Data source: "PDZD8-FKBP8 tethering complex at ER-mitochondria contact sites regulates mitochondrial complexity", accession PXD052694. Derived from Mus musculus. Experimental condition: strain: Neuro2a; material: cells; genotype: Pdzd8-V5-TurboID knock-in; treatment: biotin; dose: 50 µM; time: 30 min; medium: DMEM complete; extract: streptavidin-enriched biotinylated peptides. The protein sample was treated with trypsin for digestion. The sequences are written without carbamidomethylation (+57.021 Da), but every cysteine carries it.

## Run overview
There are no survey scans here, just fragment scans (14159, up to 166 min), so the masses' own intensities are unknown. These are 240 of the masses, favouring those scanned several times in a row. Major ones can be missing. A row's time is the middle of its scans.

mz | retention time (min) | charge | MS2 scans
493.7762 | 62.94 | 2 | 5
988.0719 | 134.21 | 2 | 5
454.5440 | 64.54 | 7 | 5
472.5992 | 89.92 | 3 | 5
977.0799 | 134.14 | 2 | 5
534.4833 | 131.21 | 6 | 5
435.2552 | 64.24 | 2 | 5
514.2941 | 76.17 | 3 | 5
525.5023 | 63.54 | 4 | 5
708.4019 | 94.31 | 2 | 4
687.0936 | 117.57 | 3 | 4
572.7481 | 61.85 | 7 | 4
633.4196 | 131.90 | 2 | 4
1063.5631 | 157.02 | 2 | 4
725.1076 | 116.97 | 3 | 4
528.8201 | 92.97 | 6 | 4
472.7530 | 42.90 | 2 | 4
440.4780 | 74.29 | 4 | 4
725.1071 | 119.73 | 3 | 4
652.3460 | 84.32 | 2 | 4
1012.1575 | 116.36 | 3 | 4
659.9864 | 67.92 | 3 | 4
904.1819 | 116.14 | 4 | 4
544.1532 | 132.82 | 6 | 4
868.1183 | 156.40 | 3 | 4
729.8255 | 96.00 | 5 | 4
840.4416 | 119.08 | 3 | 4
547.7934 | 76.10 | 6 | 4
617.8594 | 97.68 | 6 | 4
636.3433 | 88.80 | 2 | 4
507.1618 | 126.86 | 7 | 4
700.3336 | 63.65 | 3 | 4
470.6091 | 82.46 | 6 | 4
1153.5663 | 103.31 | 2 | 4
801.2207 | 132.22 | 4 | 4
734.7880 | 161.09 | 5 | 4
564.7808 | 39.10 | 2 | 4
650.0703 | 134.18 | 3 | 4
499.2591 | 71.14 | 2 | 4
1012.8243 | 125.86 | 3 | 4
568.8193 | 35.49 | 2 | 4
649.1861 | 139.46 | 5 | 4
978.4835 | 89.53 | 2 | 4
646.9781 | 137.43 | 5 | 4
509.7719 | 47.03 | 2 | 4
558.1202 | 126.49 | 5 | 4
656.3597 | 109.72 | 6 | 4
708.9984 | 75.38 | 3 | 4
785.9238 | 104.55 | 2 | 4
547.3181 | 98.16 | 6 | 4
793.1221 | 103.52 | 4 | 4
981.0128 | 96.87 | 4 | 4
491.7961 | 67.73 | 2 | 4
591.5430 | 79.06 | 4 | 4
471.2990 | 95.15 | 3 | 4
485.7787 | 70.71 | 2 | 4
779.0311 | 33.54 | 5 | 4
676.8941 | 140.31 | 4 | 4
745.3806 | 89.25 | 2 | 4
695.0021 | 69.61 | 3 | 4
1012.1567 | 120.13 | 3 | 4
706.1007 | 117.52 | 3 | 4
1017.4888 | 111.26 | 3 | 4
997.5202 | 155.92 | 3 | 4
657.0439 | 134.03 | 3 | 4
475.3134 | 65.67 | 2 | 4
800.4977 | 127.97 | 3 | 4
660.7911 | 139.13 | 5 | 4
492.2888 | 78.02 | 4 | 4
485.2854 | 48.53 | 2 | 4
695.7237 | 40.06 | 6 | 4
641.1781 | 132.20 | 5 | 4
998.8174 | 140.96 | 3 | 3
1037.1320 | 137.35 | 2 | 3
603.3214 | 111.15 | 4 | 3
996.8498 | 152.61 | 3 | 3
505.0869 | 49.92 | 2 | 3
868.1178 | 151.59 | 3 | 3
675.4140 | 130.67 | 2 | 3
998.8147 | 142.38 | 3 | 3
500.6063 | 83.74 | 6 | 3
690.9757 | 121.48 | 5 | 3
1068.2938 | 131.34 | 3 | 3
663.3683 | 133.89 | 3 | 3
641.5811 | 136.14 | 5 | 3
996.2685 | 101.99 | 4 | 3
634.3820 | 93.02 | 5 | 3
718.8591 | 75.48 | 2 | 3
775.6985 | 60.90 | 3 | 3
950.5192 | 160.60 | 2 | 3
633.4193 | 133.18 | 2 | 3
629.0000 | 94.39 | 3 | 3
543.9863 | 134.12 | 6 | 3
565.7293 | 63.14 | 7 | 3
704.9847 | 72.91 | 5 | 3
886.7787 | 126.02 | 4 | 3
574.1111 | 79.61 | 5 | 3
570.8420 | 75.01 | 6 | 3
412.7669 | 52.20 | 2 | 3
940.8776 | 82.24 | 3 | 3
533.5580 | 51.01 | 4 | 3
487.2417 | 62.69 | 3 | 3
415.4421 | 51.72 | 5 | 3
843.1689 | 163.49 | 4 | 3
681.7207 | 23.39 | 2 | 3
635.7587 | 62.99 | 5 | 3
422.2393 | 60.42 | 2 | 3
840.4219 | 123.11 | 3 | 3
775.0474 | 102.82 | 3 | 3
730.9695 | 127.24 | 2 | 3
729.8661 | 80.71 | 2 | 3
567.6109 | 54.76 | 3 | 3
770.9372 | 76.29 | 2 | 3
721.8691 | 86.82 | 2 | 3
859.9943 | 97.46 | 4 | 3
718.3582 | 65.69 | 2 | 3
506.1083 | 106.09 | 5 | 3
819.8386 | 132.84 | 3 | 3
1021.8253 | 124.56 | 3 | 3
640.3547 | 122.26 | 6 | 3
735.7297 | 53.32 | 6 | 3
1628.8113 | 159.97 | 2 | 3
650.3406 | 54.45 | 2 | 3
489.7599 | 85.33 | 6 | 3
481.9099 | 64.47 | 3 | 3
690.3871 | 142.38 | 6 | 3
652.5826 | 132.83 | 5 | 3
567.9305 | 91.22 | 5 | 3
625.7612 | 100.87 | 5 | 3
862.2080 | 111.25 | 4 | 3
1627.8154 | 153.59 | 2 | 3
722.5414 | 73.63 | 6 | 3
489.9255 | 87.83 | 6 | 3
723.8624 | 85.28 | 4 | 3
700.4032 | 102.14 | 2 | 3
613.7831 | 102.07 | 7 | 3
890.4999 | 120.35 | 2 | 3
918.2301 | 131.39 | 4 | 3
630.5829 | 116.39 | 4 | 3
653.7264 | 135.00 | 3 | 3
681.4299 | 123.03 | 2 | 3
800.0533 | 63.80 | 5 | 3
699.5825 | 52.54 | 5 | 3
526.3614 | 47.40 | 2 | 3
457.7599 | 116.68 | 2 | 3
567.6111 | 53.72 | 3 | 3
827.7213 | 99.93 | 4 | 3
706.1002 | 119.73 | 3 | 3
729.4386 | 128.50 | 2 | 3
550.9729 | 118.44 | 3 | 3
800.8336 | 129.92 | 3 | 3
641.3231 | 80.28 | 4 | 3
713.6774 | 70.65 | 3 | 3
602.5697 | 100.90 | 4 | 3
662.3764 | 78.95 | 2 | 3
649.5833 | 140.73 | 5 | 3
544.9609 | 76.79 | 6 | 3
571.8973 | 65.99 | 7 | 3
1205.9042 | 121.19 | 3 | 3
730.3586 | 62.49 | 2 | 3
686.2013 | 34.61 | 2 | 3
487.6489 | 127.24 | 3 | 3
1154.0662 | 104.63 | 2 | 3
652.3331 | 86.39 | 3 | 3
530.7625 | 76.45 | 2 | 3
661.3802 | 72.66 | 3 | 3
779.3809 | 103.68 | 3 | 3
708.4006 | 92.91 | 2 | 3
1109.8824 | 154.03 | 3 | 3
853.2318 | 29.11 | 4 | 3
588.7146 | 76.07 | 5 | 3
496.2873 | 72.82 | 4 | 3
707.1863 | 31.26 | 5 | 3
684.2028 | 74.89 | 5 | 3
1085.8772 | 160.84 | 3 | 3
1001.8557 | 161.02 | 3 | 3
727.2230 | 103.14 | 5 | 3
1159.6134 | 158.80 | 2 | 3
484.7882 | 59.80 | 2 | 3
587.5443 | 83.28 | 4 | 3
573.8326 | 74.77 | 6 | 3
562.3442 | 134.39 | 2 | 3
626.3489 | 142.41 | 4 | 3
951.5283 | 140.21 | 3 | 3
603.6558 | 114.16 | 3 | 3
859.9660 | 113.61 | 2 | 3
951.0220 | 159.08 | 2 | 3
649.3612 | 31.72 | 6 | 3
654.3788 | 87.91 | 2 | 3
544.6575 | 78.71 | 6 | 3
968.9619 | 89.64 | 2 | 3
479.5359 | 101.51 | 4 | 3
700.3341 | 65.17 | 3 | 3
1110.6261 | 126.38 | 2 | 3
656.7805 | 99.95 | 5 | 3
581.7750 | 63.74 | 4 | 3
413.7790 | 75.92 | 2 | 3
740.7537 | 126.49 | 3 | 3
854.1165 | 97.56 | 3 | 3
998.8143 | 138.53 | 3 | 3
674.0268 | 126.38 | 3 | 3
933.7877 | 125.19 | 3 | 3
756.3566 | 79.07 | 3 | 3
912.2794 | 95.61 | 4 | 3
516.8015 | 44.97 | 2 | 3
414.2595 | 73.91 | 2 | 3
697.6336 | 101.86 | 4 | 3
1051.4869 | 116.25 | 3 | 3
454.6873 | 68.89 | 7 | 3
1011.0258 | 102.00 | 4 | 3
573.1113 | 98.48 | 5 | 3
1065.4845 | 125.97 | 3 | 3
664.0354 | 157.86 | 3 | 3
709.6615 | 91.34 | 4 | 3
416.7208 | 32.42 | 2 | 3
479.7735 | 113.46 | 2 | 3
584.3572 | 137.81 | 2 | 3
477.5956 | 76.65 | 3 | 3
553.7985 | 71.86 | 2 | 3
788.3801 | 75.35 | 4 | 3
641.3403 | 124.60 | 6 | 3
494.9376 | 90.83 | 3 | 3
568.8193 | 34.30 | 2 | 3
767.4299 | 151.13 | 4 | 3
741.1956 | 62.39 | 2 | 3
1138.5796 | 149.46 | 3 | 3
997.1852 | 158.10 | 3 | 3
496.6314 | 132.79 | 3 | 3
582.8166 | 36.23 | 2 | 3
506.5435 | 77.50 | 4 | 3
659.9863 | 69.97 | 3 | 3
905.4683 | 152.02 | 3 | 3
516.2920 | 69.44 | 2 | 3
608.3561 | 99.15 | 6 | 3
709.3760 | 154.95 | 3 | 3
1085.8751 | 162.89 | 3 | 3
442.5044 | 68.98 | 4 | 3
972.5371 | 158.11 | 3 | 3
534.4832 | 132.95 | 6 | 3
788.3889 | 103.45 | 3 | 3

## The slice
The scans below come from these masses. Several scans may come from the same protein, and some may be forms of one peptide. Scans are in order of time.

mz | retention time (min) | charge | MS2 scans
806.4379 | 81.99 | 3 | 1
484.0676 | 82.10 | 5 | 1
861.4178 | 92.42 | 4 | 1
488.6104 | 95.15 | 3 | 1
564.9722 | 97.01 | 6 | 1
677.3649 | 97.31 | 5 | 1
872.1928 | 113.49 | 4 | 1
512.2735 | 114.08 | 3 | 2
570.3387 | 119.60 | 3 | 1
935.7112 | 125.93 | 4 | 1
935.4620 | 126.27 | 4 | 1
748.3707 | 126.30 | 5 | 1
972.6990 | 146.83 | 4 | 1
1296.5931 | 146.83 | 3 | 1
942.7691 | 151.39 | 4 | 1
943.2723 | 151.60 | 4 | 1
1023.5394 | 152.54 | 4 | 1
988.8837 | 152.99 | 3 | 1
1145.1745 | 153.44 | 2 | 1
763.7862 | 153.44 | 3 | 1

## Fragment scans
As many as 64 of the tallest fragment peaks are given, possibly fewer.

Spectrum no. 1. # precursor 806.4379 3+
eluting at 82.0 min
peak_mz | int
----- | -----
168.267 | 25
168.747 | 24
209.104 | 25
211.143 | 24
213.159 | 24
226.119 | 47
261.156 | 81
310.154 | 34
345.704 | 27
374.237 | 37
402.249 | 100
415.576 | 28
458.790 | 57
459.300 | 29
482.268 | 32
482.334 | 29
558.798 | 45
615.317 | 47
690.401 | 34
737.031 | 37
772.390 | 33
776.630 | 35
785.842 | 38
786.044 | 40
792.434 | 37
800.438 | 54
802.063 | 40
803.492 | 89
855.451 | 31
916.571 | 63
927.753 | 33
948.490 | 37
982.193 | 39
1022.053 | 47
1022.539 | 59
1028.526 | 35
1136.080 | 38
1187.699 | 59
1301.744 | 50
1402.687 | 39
Annotated peaks: -
Call: not identified

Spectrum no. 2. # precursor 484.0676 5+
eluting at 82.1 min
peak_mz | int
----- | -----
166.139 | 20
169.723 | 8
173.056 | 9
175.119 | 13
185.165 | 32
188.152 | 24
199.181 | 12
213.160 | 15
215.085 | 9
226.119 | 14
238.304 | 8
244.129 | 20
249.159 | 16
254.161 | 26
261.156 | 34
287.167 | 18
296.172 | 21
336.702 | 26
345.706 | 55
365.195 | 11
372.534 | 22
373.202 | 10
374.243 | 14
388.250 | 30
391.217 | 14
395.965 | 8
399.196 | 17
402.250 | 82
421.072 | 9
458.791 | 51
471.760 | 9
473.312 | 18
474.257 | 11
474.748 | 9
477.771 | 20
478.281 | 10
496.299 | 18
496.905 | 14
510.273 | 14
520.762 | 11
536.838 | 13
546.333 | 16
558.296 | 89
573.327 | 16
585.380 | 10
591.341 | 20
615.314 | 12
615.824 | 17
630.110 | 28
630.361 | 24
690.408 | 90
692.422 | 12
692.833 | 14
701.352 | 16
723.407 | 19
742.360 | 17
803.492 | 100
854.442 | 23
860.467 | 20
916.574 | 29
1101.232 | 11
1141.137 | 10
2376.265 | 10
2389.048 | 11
Annotated peaks: 261.156 (y2 +NK), 374.243 (y3 +L), 473.312 (y4 +V), 723.407 (y6 +SY), 860.467 (y7 +H), 474.257 (y8^2 +S), 558.296 (y10^2 +PA), 372.534 (y10^3), 615.314 (y11^2 +N), 701.352 (y13^2 +GD), 254.161 (b2 +RP), 391.217 (b3 +H), 591.341 (b5 +LS), 296.172 (b5^2), 690.408 (b6 +V), 345.706 (b6^2), 803.492 (b7 +I), 402.250 (b7^2), 916.574 (b8 +L), 458.791 (b8^2), 536.838 (b10^2 +VG), 244.129 (y2-NH3), 692.833 (y13-NH3^2), 742.360 (y14-NH3^2), 573.327 (b5-H2O), 287.167 (b5-H2O^2), 336.702 (b6-H2O^2), 173.056 (internal-GD), 185.165 (internal-VI-CO), 213.160 (internal-VI)
Call: RPHLSVILVGDNPASHSYVLNK
Estimated confidence: 99%
Source protein: Bifunctional methylenetetrahydrofolate dehydrogenase/cyclohydrolase, mitochondrial (Mthfd2, P18155)

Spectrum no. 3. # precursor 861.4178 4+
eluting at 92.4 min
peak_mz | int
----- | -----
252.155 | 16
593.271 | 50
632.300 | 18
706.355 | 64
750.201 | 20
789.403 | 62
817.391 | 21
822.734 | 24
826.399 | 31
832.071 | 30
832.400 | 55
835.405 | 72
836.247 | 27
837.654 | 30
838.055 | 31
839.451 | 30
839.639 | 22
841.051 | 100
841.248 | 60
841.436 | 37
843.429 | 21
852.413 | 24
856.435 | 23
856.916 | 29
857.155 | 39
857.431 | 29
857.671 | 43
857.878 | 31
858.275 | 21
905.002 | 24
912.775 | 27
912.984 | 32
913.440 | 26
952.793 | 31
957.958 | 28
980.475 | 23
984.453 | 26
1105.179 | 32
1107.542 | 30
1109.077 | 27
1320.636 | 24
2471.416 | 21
Annotated peaks: 593.271 (y6), 706.355 (y7 +L), 835.405 (y8 +E), 1320.636 (y13), 1107.542 (y21^2), 1105.179 (y30^3), 913.440 (b7), 984.453 (b8 +A), 832.071 (b22^3), 912.775 (b24^3 +IE), 817.391 (y8-H2O), 856.916 (p-NH3^4), 832.400 (b22^3 isotope)
Call: KSEIEYYAMLAKTGVHHYSGNNIELGTACGK via the M+1 peak
Estimated confidence: 85%
Source protein: Large ribosomal subunit protein eL30 (Rpl30, P62889)

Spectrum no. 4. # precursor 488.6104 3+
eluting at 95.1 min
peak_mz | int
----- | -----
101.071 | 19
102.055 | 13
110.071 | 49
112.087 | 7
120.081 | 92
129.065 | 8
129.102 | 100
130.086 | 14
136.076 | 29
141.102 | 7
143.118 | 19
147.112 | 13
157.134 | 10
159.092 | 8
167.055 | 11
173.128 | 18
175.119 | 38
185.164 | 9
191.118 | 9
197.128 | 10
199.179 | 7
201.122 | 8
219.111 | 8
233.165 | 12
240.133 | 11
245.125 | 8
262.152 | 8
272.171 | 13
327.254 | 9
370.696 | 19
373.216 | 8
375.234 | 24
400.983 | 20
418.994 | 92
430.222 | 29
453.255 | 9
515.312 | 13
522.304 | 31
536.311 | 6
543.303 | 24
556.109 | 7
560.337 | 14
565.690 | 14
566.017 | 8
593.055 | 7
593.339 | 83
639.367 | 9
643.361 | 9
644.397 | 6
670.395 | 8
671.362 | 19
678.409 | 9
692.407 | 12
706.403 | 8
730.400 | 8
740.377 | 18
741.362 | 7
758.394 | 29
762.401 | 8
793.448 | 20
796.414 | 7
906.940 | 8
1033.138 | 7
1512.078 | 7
Annotated peaks: 175.119 (y1 +R), 262.152 (y2 +S), 375.234 (y3 +I), 522.304 (y4 +F), 593.339 (y5 +A), 793.448 (y7 +SI), 430.222 (b3 +RLC), 543.303 (b4 +L), 671.362 (b5 +Q), 758.394 (b6 +S), 245.125 (y2-NH3), 740.377 (b6-H2O), 741.362 (b6-NH3), 370.696 (b6-H2O^2), 515.312 (a4), 730.400 (a6), 101.071 (immonium Q), 112.087 (immonium R-NH3), 120.081 (immonium F)
Call: RLCLQSIAFISR
Estimated confidence: 99%
Source protein: Transmembrane protein 33 (Tmem33, Q9CR67)

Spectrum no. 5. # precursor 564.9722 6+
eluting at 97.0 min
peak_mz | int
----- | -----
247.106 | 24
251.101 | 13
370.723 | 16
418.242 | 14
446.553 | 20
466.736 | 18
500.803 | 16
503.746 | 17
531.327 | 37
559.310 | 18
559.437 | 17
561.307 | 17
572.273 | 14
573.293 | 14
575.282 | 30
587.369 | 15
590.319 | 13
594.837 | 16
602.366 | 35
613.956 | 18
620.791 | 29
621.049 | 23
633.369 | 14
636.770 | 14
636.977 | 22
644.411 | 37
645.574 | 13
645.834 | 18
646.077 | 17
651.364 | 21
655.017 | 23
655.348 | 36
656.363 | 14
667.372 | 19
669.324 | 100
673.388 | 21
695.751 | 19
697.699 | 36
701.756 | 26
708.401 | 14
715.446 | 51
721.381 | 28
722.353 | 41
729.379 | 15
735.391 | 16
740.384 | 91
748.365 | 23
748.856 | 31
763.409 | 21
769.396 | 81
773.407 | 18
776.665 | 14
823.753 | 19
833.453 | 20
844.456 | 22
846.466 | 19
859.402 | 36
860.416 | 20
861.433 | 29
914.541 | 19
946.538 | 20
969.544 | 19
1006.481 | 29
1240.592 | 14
Annotated peaks: 575.282 (y5), 722.353 (y6 +F), 859.402 (y7 +H), 1006.481 (y8 +F), 503.746 (y8^2), 572.273 (y9^2 +H), 1240.592 (y10 +P), 620.791 (y10^2), 669.324 (y11^2 +P), 446.553 (y11^3), 748.365 (y13^2 +SA), 655.017 (y17^3), 697.699 (y18^3 +Q), 721.381 (y19^3 +A), 740.384 (y20^3 +G), 769.396 (y21^3 +S), 823.753 (y22^3 +Y), 418.242 (b4), 531.327 (b5 +L), 644.411 (b6 +I), 715.446 (b7 +A), 914.541 (b9 +AQ), 559.310 (b16^3), 251.101 (internal-YS), 655.348 (y17^3 isotope)
Call: AFKALIAAQYSGAQVRVLSAPPHFHFGQTNR via the M+2 peak
Estimated confidence: 95%
Source protein: Elongation factor 1-gamma (Eef1g, Q9D8N0)

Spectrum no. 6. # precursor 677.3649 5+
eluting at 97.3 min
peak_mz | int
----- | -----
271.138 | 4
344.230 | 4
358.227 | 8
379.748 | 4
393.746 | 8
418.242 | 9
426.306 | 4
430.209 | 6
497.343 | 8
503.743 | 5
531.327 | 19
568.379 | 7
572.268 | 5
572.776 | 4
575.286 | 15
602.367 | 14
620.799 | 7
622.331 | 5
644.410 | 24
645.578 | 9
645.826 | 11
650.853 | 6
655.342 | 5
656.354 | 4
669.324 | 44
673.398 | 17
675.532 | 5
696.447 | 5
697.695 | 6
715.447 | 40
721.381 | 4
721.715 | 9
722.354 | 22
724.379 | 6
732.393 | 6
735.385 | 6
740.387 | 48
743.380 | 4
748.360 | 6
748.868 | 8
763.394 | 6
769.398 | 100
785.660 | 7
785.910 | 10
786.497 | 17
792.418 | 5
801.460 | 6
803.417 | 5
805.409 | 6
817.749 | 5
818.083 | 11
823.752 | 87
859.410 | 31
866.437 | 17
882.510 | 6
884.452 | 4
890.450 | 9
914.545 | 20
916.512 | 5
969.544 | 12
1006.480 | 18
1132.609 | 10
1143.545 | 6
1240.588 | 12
Annotated peaks: 575.286 (y5), 722.354 (y6 +F), 859.410 (y7 +H), 430.209 (y7^2), 1006.480 (y8 +F), 503.743 (y8^2), 1143.545 (y9 +H), 572.268 (y9^2), 1240.588 (y10 +P), 620.799 (y10^2), 669.324 (y11^2 +P), 748.360 (y13^2 +SA), 697.695 (y18^3), 721.381 (y19^3 +A), 740.387 (y20^3 +G), 769.398 (y21^3 +S), 823.752 (y22^3 +Y), 866.437 (y23^3 +Q), 418.242 (b4), 531.327 (b5 +L), 644.410 (b6 +I), 715.447 (b7 +A), 358.227 (b7^2), 393.746 (b8^2 +A), 914.545 (b9 +Q), 271.138 (internal-AAQ), 426.306 (internal-KALI), 721.715 (y19^3 isotope), 748.868 (y13^2 isotope)
Call: AFKALIAAQYSGAQVRVLSAPPHFHFGQTNR
Estimated confidence: 99%
Source protein: Elongation factor 1-gamma (Eef1g, Q9D8N0)

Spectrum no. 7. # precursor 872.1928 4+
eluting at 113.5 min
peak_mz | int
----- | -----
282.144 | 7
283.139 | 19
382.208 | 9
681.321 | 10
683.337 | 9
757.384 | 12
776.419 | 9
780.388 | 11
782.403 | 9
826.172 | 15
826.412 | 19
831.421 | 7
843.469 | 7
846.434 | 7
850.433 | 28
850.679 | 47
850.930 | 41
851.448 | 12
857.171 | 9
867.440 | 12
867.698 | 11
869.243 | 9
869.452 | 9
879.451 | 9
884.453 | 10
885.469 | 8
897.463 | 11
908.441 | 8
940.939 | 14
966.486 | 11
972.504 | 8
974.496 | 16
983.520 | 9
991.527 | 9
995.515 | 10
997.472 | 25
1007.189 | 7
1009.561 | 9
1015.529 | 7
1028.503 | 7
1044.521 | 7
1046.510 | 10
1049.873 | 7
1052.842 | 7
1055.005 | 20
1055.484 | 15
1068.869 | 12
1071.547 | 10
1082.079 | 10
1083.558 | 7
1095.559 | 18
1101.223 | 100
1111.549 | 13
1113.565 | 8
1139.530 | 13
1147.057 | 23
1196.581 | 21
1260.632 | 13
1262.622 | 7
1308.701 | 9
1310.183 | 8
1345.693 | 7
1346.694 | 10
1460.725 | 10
Annotated peaks: 681.321 (y5), 780.388 (y6 +V), 908.441 (y7 +Q), 1139.530 (y9 +CA), 940.939 (y15^2), 997.472 (y16^2 +L), 1055.005 (y17^2 +D), 1111.549 (y18^2 +I), 1147.057 (y19^2 +A), 1196.581 (y20^2 +V), 1260.632 (y21^2 +K), 1310.183 (y22^2 +V), 1345.693 (y23^2 +A), 897.463 (y23^3), 1460.725 (y25^2 +TE), 1007.189 (y26^3 +V), 1049.873 (y27^3 +Q), 1068.869 (y28^3 +G), 1101.223 (y29^3 +P), 826.172 (y29^4), 850.433 (y30^4 +P), 282.144 (b3 +SPP), 966.486 (b10), 991.527 (b19^2), 867.698 (p-H2O^4), 283.139 (internal-PGQ), 382.208 (internal-PGQV), 850.679 (y30^4 isotope), 850.930 (y30^4 2nd isotope)
Call: SPPGQVTEAVKVAIDLGYRHIDCAQVYQNEK
Estimated confidence: 99%
Source protein: Aldo-keto reductase family 1 member B1 (Akr1b1, P45376)

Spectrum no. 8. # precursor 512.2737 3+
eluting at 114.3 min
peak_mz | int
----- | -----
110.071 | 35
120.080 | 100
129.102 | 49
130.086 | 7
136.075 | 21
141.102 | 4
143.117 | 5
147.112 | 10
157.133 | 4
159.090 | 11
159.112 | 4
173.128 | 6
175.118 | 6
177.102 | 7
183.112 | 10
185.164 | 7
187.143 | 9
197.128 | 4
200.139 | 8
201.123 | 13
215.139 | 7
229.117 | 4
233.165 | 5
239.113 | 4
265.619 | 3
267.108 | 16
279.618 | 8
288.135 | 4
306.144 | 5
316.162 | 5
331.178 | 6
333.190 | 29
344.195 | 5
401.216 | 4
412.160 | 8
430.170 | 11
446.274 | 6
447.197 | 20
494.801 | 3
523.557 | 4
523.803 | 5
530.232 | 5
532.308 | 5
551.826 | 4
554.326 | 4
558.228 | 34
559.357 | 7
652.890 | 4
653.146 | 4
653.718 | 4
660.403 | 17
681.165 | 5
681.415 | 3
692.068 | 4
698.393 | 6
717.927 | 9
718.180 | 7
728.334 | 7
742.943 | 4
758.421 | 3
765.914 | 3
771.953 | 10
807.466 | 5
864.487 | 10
Annotated peaks: 147.112 (y1 +K), 333.190 (y2 +W), 446.274 (y3 +I), 559.357 (y4 +L), 660.403 (y5 +T), 807.466 (y6 +F), 864.487 (y7 +G), 267.108 (b2 +HE), 430.170 (b3 +Y), 558.228 (b4 +Q), 279.618 (b4^2), 728.334 (b6 +LG), 129.102 (y1-H2O), 130.086 (y1-NH3), 316.162 (y2-NH3), 412.160 (b3-H2O), 239.113 (a2), 530.232 (a4), 187.143 (internal-TL-CO), 197.128 (internal-TL-H2O), 215.139 (internal-TL), 288.135 (internal-GFT-H2O), 306.144 (internal-GFT), 110.071 (immonium H), 120.080 (immonium F), 136.075 (immonium Y), 159.090 (immonium W)
Call: HEYQLGFTLIWK
Estimated confidence: 99%
Source protein: Aminoacyl tRNA synthase complex-interacting multifunctional protein 2 (Aimp2, Q8R010)

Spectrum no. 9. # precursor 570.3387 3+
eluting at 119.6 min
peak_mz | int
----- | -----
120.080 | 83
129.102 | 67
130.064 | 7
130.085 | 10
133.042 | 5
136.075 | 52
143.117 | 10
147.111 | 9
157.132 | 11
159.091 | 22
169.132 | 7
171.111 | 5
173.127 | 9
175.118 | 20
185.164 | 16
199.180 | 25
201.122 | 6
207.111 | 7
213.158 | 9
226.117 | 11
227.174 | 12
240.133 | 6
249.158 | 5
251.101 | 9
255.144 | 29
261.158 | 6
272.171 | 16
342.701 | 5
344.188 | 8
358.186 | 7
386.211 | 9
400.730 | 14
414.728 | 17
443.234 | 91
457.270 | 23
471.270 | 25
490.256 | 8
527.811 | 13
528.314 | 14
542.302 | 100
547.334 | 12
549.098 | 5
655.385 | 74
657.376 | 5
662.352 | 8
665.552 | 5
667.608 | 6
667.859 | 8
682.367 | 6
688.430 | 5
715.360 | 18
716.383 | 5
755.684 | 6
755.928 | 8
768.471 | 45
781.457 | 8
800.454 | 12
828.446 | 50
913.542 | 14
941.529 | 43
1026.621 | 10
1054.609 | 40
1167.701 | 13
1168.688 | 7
Annotated peaks: 175.118 (y1 +R), 272.171 (y2 +P), 386.211 (y3 +N), 443.234 (y4 +G), 542.302 (y5 +V), 655.385 (y6 +L), 768.471 (y7 +L), 688.430 (y12^2), 781.457 (y13^2 +W), 490.256 (b3 +FWR), 715.360 (b5 +PQ), 358.186 (b5^2), 828.446 (b6 +L), 414.728 (b6^2), 941.529 (b7 +L), 471.270 (b7^2), 1054.609 (b8 +L), 527.811 (b8^2), 1167.701 (b9 +L), 255.144 (y2-NH3), 800.454 (a6), 913.542 (a7), 1026.621 (a8), 185.164 (internal-LV-CO), 199.180 (internal-LL-CO), 213.158 (internal-LV), 226.117 (internal-PQ), 227.174 (internal-LL), 120.080 (immonium F), 159.091 (immonium W), 528.314 (b8^2 isotope)
Call: FWRPQLLLLVGNPR
Estimated confidence: 99%
Source protein: Solute carrier family 12 member 9 (Slc12a9, Q99MR3)

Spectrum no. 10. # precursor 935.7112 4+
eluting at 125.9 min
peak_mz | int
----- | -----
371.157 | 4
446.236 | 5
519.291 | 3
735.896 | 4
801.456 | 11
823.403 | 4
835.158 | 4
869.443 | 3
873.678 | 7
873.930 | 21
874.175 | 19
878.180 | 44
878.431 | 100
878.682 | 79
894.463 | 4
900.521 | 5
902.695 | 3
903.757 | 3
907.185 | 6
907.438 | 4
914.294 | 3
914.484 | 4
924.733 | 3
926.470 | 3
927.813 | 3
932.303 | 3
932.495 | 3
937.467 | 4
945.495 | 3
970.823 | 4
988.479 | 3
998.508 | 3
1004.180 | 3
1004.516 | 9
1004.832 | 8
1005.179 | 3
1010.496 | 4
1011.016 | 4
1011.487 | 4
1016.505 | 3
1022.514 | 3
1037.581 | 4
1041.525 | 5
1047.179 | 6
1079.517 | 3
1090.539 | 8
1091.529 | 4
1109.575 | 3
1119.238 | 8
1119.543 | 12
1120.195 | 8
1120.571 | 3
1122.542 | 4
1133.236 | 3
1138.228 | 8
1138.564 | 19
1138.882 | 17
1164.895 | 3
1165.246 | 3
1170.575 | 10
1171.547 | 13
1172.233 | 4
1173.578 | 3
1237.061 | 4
Annotated peaks: 446.236 (y4), 801.456 (y8), 900.521 (y9 +V), 1037.581 (y10 +H), 519.291 (y10^2), 735.896 (y14^2), 1010.496 (y18^2), 823.403 (y21^3 +REY), 927.813 (y24^3 +TLV), 1004.180 (y26^3 +TQ), 1047.179 (y27^3 +E), 1119.238 (y29^3 +SE), 1138.228 (y30^3 +G), 1170.575 (y31^3 +P), 878.180 (y31^4), 1171.547 (b11), 878.431 (y31^4 isotope), 878.682 (y31^4 2nd isotope), 1004.516 (y26^3 isotope), 1138.564 (y30^3 isotope)
Call: LDPGSEETQTLVREYFSWEGTFQHVGKAVNQGK via the M+2 peak
Estimated confidence: 85%
Source protein: Elongation factor 1-gamma (Eef1g, Q9D8N0)

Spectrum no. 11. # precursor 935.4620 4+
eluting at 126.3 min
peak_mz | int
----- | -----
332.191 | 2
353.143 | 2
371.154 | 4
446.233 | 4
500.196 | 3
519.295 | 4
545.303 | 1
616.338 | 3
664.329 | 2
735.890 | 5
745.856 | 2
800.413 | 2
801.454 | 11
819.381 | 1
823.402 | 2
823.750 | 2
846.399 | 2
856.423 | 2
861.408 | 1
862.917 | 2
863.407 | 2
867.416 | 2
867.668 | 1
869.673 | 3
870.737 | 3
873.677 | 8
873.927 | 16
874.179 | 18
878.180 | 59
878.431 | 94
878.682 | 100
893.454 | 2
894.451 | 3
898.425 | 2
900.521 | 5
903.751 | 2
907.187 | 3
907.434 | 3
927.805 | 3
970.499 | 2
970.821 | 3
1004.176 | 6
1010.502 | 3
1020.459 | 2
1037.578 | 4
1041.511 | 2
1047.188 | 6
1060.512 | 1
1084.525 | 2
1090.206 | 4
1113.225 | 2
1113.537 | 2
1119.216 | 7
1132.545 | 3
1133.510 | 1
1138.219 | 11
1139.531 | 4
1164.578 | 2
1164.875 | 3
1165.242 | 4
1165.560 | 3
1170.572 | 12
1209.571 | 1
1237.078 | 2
Annotated peaks: 332.191 (y3 +QGK), 446.233 (y4 +N), 545.303 (y5 +V), 616.338 (y6 +A), 801.454 (y8 +GK), 900.521 (y9 +V), 1037.578 (y10 +H), 519.295 (y10^2), 735.890 (y14^2), 800.413 (y15^2 +E), 893.454 (y16^2 +W), 1010.502 (y18^2 +FS), 823.402 (y21^3 +REY), 856.423 (y22^3 +V), 927.805 (y24^3 +TL), 970.499 (y25^3 +Q), 1004.176 (y26^3 +T), 1047.188 (y27^3 +E), 1090.206 (y28^3 +E), 1119.216 (y29^3 +S), 1138.219 (y30^3 +G), 1170.572 (y31^3 +P), 878.180 (y31^4), 1041.511 (b27^3), 371.154 (internal-PGSE), 500.196 (internal-PGSEE), 878.431 (y31^4 isotope), 878.682 (y31^4 2nd isotope)
Call: LDPGSEETQTLVREYFSWEGTFQHVGKAVNQGK via the M+1 peak
Estimated confidence: 95%
Source protein: Elongation factor 1-gamma (Eef1g, Q9D8N0)

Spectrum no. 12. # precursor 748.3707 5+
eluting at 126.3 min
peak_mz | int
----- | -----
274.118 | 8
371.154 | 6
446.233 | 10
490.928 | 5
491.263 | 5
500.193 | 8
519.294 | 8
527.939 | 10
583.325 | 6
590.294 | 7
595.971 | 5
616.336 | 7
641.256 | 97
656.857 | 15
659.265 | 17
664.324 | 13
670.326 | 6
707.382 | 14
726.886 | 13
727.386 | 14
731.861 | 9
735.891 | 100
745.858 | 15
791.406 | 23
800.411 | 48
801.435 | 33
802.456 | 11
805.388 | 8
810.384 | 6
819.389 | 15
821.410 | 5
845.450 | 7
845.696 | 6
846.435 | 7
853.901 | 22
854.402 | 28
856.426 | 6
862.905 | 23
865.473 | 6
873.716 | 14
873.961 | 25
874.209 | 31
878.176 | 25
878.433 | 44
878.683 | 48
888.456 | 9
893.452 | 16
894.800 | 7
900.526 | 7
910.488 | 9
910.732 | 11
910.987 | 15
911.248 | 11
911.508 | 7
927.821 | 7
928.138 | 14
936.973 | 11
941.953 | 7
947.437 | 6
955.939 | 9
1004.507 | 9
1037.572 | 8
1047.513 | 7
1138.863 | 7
Annotated peaks: 446.233 (y4), 616.336 (y6 +AV), 900.526 (y9 +VGK), 1037.572 (y10 +H), 519.294 (y10^2), 583.325 (y11^2 +Q), 656.857 (y12^2 +F), 707.382 (y13^2 +T), 735.891 (y14^2 +G), 490.928 (y14^3), 800.411 (y15^2 +E), 893.452 (y16^2 +W), 595.971 (y16^3), 936.973 (y17^2 +S), 856.426 (y22^3), 726.886 (y14-H2O^2), 727.386 (y14-NH3^2), 791.406 (y15-H2O^2), 371.154 (internal-PGSE), 491.263 (y14^3 isotope)
Call: LDPGSEETQTLVREYFSWEGTFQHVGKAVNQGK
Estimated confidence: 90%
Source protein: Elongation factor 1-gamma (Eef1g, Q9D8N0)

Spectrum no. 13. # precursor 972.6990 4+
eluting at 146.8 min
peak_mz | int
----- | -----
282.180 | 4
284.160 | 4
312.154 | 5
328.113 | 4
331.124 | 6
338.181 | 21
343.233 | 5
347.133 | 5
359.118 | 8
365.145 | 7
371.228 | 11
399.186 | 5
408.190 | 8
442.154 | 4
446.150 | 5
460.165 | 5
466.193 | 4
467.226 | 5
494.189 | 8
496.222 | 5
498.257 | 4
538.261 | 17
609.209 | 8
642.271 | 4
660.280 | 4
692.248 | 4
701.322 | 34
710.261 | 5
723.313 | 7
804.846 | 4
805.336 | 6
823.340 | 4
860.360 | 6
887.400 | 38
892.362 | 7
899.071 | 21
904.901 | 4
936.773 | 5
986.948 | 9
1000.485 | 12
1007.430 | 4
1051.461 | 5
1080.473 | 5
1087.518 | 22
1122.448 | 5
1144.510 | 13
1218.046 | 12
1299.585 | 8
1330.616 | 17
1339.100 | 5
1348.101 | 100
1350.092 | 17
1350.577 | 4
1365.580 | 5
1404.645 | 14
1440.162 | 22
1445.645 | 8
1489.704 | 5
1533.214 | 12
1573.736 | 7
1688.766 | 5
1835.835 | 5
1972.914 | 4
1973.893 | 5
Annotated peaks: 338.181 (y2 +YR), 467.226 (y3 +E), 538.261 (y4 +A), 701.322 (y5 +Y), 887.400 (y6 +W), 1000.485 (y7 +L), 1087.518 (y8 +S), 1330.616 (y10 +GW), 1445.645 (y11 +D), 1573.736 (y12 +K), 1688.766 (y13 +D), 1835.835 (y14 +F), 986.948 (y15^2 +H), 1051.461 (y16^2 +E), 1144.510 (y17^2 +W), 1218.046 (y18^2 +F), 1299.585 (y19^2 +Y), 1348.101 (y20^2 +P), 899.071 (y20^3), 1404.645 (y21^2 +L), 936.773 (y21^3), 1440.162 (y22^2 +A), 1489.704 (y23^2 +V), 1533.214 (y24^2 +S), 365.145 (b3 +YSN), 494.189 (b4 +E), 609.209 (b5 +D), 710.261 (b6 +T), 823.340 (b7 +L), 1080.473 (b10 +SVA), 1339.100 (y20-H2O^2), 347.133 (b3-H2O), 692.248 (b6-H2O), 805.336 (b7-H2O), 892.362 (b8-H2O), 466.193 (a4), 282.180 (internal-ALP), 331.124 (internal-SNE), 359.118 (internal-NED), 371.228 (internal-LSVA), 408.190 (internal-PYF), 446.150 (internal-SNED), 460.165 (internal-NEDT), 723.313 (internal-PYFWE)
Call: YSNEDTLSVALPYFWEHFDKDGWSLWYAEYR
Estimated confidence: 99%
Source protein: Elongation factor 1-gamma (Eef1g, Q9D8N0)

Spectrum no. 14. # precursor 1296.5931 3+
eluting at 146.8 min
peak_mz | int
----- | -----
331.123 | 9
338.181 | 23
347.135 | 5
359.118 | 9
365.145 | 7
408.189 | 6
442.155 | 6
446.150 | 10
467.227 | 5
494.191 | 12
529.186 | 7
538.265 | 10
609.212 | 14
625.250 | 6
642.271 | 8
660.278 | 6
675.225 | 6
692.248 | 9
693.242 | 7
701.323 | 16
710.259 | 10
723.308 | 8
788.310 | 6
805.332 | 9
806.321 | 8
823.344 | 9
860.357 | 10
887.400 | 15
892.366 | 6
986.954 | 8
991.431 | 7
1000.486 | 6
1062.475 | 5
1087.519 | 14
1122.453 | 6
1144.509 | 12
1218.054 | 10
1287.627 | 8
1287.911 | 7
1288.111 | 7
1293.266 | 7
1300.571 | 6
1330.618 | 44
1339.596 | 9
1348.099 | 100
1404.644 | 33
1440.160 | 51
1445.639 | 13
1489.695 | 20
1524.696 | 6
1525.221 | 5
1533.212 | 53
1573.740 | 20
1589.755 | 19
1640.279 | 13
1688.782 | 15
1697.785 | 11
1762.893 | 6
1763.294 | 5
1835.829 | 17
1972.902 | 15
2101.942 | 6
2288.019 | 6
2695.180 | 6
Same neutral mass as scan 13, in a different charge state and at about the same time. Recurring here: scan 13's y15^2, y17^2, y18^2, y20^2, y21^2, y22^2, y23^2 and y24^2.
Annotated peaks: 338.181 (y2 +YR), 467.227 (y3 +E), 538.265 (y4 +A), 701.323 (y5 +Y), 887.400 (y6 +W), 1000.486 (y7 +L), 1087.519 (y8 +S), 1330.618 (y10 +GW), 1445.639 (y11 +D), 1573.740 (y12 +K), 1688.782 (y13 +D), 1835.829 (y14 +F), 1972.902 (y15 +H), 986.954 (y15^2), 2101.942 (y16 +E), 2288.019 (y17 +W), 1144.509 (y17^2), 1218.054 (y18^2 +F), 2695.180 (y20 +PY), 1348.099 (y20^2), 1404.644 (y21^2 +L), 1440.160 (y22^2 +A), 1489.695 (y23^2 +V), 1533.212 (y24^2 +S), 1589.755 (y25^2 +L), 1640.279 (y26^2 +T), 1697.785 (y27^2 +D), 365.145 (b3 +YSN), 494.191 (b4 +E), 609.212 (b5 +D), 710.259 (b6 +T), 823.344 (b7 +L), 1339.596 (y20-NH3^2), 1524.696 (y24-NH3^2), 347.135 (b3-H2O), 692.248 (b6-H2O), 693.242 (b6-NH3), 805.332 (b7-H2O), 806.321 (b7-NH3), 892.366 (b8-H2O), 991.431 (b9-H2O), 1062.475 (b10-H2O), 331.123 (internal-SNE), 359.118 (internal-NED), 408.189 (internal-PYF), 446.150 (internal-SNED), 723.308 (internal-PYFWE)
Call: YSNEDTLSVALPYFWEHFDKDGWSLWYAEYR
Estimated confidence: 99%
Source protein: Elongation factor 1-gamma (Eef1g, Q9D8N0)

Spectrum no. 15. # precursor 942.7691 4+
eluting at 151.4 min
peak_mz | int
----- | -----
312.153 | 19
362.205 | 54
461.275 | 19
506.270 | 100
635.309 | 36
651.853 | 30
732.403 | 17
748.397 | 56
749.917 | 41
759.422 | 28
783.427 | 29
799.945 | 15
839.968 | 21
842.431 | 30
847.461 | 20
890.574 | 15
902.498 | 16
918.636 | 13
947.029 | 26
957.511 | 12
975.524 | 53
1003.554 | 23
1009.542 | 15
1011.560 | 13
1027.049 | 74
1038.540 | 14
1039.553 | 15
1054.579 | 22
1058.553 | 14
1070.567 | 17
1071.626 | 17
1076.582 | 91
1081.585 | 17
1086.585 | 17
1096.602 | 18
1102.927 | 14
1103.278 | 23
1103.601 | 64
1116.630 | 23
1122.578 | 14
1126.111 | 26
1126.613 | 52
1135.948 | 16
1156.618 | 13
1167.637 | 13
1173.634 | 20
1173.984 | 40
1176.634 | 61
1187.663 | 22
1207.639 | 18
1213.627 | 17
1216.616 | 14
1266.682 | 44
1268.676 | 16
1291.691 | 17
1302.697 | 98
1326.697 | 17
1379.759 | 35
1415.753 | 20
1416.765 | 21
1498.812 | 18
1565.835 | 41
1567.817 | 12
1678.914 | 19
Annotated peaks: 506.270 (y4), 635.309 (y5 +E), 748.397 (y6 +L), 847.461 (y7 +V), 975.524 (y8 +Q), 1103.601 (y9 +K), 1266.682 (y10 +Y), 1379.759 (y11 +L), 1565.835 (y12 +W), 783.427 (y12^2), 1678.914 (y13 +L), 839.968 (y13^2), 947.029 (y15^2 +TL), 1027.049 (y16^2 +C), 1076.582 (y17^2 +V), 1126.111 (y18^2 +V), 1176.634 (y19^2 +T), 1102.927 (y28^3), 1135.948 (y29^3 +V), 1173.634 (y30^3 +L), 362.205 (b3 +TFL), 461.275 (b4 +V), 902.498 (b8), 1003.554 (b9 +T), 1116.630 (b10 +L), 1187.663 (b11 +A), 1302.697 (b12 +D), 651.853 (b12^2), 1415.753 (b13 +I), 957.511 (y8-H2O), 1086.585 (y9-NH3), 1167.637 (y19-H2O^2), 1498.812 (b14-H2O), 749.917 (b14-H2O^2), 799.945 (b15-NH3^2), 1126.613 (y18^2 isotope), 1416.765 (b13 isotope)
Call: TFLVGERVTLADITVVCTLLWLYKQVLEPSFR via the M+1 peak
Estimated confidence: 99%
Source protein: Elongation factor 1-gamma (Eef1g, Q9D8N0)

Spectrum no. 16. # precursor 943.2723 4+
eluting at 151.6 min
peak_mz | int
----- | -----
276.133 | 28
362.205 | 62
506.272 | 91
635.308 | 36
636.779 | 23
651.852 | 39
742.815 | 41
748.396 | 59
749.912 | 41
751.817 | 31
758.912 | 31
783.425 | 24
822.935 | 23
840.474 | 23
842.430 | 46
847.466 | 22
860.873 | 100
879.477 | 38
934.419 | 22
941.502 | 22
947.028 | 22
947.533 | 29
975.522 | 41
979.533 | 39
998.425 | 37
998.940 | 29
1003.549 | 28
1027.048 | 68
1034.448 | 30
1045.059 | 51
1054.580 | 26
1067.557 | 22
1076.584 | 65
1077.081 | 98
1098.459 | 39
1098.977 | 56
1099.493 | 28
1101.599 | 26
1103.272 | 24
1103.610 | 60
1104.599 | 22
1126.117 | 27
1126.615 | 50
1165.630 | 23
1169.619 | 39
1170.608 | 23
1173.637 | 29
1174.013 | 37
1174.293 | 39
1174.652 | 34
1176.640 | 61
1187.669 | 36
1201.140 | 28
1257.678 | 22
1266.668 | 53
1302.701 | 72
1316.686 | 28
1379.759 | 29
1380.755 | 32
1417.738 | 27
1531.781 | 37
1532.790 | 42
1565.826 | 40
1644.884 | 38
Annotated peaks: 506.272 (y4), 635.308 (y5 +E), 748.396 (y6 +L), 847.466 (y7 +V), 975.522 (y8 +Q), 1103.610 (y9 +K), 1266.668 (y10 +Y), 1379.759 (y11 +L), 1565.826 (y12 +W), 783.425 (y12^2), 947.028 (y15^2 +TLL), 1027.048 (y16^2 +C), 1076.584 (y17^2 +V), 1126.117 (y18^2 +V), 1176.640 (y19^2 +T), 1173.637 (y30^3), 362.205 (b3 +TFL), 1003.549 (b9), 1187.669 (b11 +LA), 1302.701 (b12 +D), 651.852 (b12^2), 758.912 (b14^2 +IT), 1045.059 (b19^2), 1101.599 (b20^2 +L), 1067.557 (y17-H2O^2), 1644.884 (y28-H2O^2), 749.912 (b14-H2O^2), 979.533 (b18-H2O^2), 947.533 (y15^2 isotope), 1077.081 (y17^2 isotope), 1126.615 (y18^2 isotope), 1380.755 (y11 isotope)
Call: TFLVGERVTLADITVVCTLLWLYKQVLEPSFR via the M+3 peak
Estimated confidence: 99%
Source protein: Elongation factor 1-gamma (Eef1g, Q9D8N0)

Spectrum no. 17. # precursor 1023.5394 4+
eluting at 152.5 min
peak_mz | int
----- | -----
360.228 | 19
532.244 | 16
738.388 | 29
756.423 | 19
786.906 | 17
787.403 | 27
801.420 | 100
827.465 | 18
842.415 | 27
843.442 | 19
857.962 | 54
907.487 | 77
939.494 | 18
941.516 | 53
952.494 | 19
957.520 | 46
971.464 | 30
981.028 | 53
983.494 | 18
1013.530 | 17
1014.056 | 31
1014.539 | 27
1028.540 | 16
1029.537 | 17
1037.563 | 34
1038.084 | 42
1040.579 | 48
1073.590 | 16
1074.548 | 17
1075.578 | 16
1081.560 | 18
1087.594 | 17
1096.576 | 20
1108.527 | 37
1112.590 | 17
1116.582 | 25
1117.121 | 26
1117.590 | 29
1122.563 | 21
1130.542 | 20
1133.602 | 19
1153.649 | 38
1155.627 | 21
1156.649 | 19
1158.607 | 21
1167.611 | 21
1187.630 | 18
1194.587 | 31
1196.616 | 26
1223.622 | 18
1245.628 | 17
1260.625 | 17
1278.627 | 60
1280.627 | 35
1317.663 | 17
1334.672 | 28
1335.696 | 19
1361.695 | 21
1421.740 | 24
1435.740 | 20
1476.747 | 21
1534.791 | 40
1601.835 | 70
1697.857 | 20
Annotated peaks: 842.415 (y7), 971.464 (y8 +E), 1108.527 (y9 +H), 1278.627 (y11 +GL), 1601.835 (y14 +PLL), 801.420 (y14^2), 857.962 (y15^2 +L), 907.487 (y16^2 +V), 981.028 (y17^2 +F), 1037.563 (y18^2 +L), 1196.616 (y21^2 +CSA), 532.244 (b5), 1074.548 (b9), 1187.630 (b10 +L), 1334.672 (b11 +F), 1435.740 (b12 +T), 1534.791 (b13 +V), 1697.857 (b14 +Y), 1260.625 (y11-H2O), 1317.663 (b11-NH3), 360.228 (internal-LFV)
Call: LDTAMWLSRLFTVYCSALFVLPLLGLHEAASFYQR via the M+2 peak
Estimated confidence: 90%
Source protein: Transmembrane protein 33 (Tmem33, Q9CR67)

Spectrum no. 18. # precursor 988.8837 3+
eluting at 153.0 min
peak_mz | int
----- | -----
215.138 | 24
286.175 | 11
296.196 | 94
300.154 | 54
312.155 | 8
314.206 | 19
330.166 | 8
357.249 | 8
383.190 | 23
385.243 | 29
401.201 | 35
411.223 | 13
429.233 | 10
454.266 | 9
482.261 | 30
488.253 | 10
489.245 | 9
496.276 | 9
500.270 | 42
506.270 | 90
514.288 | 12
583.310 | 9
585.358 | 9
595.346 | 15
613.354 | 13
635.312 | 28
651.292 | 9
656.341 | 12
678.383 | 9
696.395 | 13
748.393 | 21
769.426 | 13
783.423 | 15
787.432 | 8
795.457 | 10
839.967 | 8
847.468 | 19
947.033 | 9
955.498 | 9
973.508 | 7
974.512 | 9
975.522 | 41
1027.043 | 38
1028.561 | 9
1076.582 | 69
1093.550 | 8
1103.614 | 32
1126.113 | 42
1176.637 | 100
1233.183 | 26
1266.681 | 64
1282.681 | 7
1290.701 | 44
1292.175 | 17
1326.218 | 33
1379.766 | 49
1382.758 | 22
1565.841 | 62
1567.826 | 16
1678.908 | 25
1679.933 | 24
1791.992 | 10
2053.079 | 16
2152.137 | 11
Annotated peaks: 506.270 (y4), 635.312 (y5 +E), 748.393 (y6 +L), 847.468 (y7 +V), 975.522 (y8 +Q), 1103.614 (y9 +K), 1266.681 (y10 +Y), 1379.766 (y11 +L), 1565.841 (y12 +W), 783.423 (y12^2), 1678.908 (y13 +L), 839.967 (y13^2), 1791.992 (y14 +L), 947.033 (y15^2 +T), 2053.079 (y16 +C), 1027.043 (y16^2), 2152.137 (y17 +V), 1076.582 (y17^2), 1126.113 (y18^2 +V), 1176.637 (y19^2 +T), 1233.183 (y20^2 +I), 1290.701 (y21^2 +D), 1326.218 (y22^2 +A), 1382.758 (y23^2 +L), 314.206 (b3 +VTL), 385.243 (b4 +A), 500.270 (b5 +D), 613.354 (b6 +I), 489.245 (y4-NH3), 296.196 (b3-H2O), 482.261 (b5-H2O), 595.346 (b6-H2O), 696.395 (b7-H2O), 795.457 (b8-H2O), 357.249 (a4), 585.358 (a6), 215.138 (internal-TL), 286.175 (internal-TLA), 300.154 (internal-LAD), 312.155 (internal-DIT-H2O), 330.166 (internal-DIT), 401.201 (internal-TLAD), 429.233 (internal-DITV), 488.253 (internal-CTLL)
Call: VTLADITVVCTLLWLYKQVLEPSFR
Estimated confidence: 99%
Source protein: Elongation factor 1-gamma (Eef1g, Q9D8N0)

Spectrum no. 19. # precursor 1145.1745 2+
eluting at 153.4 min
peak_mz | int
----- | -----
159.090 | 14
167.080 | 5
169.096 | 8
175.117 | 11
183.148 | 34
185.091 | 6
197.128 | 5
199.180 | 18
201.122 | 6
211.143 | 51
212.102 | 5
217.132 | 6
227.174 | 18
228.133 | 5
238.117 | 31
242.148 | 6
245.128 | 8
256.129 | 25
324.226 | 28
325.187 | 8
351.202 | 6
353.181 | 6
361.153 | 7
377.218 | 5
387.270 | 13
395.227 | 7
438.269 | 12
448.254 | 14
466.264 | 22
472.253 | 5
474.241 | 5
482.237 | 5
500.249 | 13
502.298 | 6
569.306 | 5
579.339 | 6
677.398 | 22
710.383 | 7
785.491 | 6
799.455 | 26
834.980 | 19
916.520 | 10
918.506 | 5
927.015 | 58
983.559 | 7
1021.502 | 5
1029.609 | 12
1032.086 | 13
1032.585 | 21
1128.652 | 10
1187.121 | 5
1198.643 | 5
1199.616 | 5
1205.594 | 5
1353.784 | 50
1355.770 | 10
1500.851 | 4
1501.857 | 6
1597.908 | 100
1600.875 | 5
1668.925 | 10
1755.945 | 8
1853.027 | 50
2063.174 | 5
Annotated peaks: 175.117 (y1 +R), 387.270 (y3 +VL), 502.298 (y4 +D), 785.491 (y7 +ALV), 916.520 (y8 +M), 1029.609 (y9 +I), 1353.784 (y12 +PQV), 677.398 (y12^2), 1500.851 (y13 +F), 1597.908 (y14 +P), 799.455 (y14^2), 834.980 (y15^2 +A), 1853.027 (y17 +PS), 927.015 (y17^2), 983.559 (y18^2 +L), 2063.174 (y19 +P), 1032.086 (y19^2), 227.174 (b2 +LI), 324.226 (b3 +P), 918.506 (y17-NH3^2), 199.180 (a2), 167.080 (internal-PS-H2O), 169.096 (internal-AP), 183.148 (internal-IP-CO), 185.091 (internal-PS), 211.143 (internal-IP), 217.132 (internal-PF-CO), 228.133 (internal-QV), 238.117 (internal-PSA-H2O), 245.128 (internal-PF), 256.129 (internal-PSA), 325.187 (internal-PQV), 353.181 (internal-PSAP), 395.227 (internal-PLPS), 438.269 (internal-PQVI), 466.264 (internal-PLPSA), 472.253 (internal-FPQV), 500.249 (internal-PSAPF), 569.306 (internal-PFPQV), 1032.585 (y19^2 isotope), 1501.857 (y13 isotope)
Call: LIPLPSAPFPQVIMALVDVLR
Estimated confidence: 99%
Source protein: Speckle targeted PIP5K1A-regulated poly(A) polymerase (Tut1, Q8R3F9)

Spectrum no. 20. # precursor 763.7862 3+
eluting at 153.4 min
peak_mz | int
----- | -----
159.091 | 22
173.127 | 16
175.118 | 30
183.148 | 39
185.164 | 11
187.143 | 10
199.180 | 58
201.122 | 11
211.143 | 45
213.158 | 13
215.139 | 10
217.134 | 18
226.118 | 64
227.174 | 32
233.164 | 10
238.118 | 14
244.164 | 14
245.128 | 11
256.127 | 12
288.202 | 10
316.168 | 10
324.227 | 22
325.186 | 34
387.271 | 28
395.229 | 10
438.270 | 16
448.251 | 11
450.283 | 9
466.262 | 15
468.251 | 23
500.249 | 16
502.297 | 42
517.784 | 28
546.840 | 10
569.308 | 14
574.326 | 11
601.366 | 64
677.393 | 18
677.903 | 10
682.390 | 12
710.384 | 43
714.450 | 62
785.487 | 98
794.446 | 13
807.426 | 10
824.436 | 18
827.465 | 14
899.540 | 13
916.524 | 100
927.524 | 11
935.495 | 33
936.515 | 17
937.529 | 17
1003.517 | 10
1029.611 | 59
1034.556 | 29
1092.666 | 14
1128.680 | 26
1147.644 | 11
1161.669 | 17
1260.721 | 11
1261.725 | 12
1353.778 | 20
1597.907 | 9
Same neutral mass as scan 19, in a different charge state and at about the same time. The peaks in common include scan 19's y3, y4, y7, y8, y9, y12, y12^2 and y14.
Annotated peaks: 175.118 (y1 +R), 288.202 (y2 +L), 387.271 (y3 +V), 502.297 (y4 +D), 601.366 (y5 +V), 714.450 (y6 +L), 785.487 (y7 +A), 916.524 (y8 +M), 1029.611 (y9 +I), 1128.680 (y10 +V), 1353.778 (y12 +PQ), 677.393 (y12^2), 1597.907 (y14 +PF), 227.174 (b2 +LI), 324.227 (b3 +P), 1161.669 (b11), 1260.721 (b12 +V), 199.180 (a2), 183.148 (internal-IP-CO), 185.164 (internal-VI-CO), 211.143 (internal-IP), 213.158 (internal-VI), 217.134 (internal-PF-CO), 226.118 (internal-PQ), 238.118 (internal-PSA-H2O), 245.128 (internal-PF), 256.127 (internal-PSA), 316.168 (internal-IMA), 325.186 (internal-PQV), 395.229 (internal-PLPS), 438.270 (internal-PQVI), 466.262 (internal-PLPSA), 500.249 (internal-PSAPF), 569.308 (internal-PFPQV), 682.390 (internal-PFPQVI), 1261.725 (b12 isotope)
Call: LIPLPSAPFPQVIMALVDVLR
Estimated confidence: 99%
Source protein: Speckle targeted PIP5K1A-regulated poly(A) polymerase (Tut1, Q8R3F9)

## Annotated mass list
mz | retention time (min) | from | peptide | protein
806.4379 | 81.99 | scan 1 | no label | -
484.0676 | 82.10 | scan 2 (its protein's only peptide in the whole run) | RPHLSVILVGDNPASHSYVLNK | Mthfd2 (rests on one peptide)
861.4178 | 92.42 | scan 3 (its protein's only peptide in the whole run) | KSEIEYYAMLAKTGVHHYSGNNIELGTACGK via the M+1 peak | Rpl30 (rests on one peptide)
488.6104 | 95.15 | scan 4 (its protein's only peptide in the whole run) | RLCLQSIAFISR | Tmem33 (rests on one peptide)
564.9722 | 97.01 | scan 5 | AFKALIAAQYSGAQVRVLSAPPHFHFGQTNR via the M+2 peak | Eef1g
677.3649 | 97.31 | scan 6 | AFKALIAAQYSGAQVRVLSAPPHFHFGQTNR | Eef1g
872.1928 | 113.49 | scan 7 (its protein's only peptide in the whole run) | SPPGQVTEAVKVAIDLGYRHIDCAQVYQNEK | Akr1b1 (rests on one peptide)
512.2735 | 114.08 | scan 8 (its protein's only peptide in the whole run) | HEYQLGFTLIWK | Aimp2 (rests on one peptide)
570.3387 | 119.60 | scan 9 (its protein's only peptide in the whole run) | FWRPQLLLLVGNPR | Slc12a9 (rests on one peptide)
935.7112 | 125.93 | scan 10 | LDPGSEETQTLVREYFSWEGTFQHVGKAVNQGK via the M+2 peak | Eef1g
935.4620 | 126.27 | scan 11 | LDPGSEETQTLVREYFSWEGTFQHVGKAVNQGK via the M+1 peak | Eef1g
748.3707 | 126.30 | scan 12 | LDPGSEETQTLVREYFSWEGTFQHVGKAVNQGK | Eef1g
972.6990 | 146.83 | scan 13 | YSNEDTLSVALPYFWEHFDKDGWSLWYAEYR | Eef1g
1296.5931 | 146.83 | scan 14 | YSNEDTLSVALPYFWEHFDKDGWSLWYAEYR | Eef1g
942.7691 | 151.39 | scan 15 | TFLVGERVTLADITVVCTLLWLYKQVLEPSFR via the M+1 peak | Eef1g
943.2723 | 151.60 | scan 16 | TFLVGERVTLADITVVCTLLWLYKQVLEPSFR via the M+3 peak | Eef1g
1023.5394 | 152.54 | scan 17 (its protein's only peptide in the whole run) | LDTAMWLSRLFTVYCSALFVLPLLGLHEAASFYQR via the M+2 peak | Tmem33 (rests on one peptide)
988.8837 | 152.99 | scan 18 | VTLADITVVCTLLWLYKQVLEPSFR | Eef1g
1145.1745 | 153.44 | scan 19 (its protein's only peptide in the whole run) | LIPLPSAPFPQVIMALVDVLR | Tut1 (rests on one peptide)
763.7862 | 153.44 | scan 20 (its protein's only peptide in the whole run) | LIPLPSAPFPQVIMALVDVLR | Tut1 (rests on one peptide)

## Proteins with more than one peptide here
- Scans 4 and 17: 2 peptides of Transmembrane protein 33 (Tmem33, Q9CR67). These scans cover residues 23-57 and 230-241 of its 247 residues.
- Scans 5, 6, 10, 11, 12, 13, 14, 15, 16 and 18: 5 peptides of Elongation factor 1-gamma (Eef1g, Q9D8N0). These scans cover residues 15-45, 150-181, 297-327 and 402-434 of its 437 residues.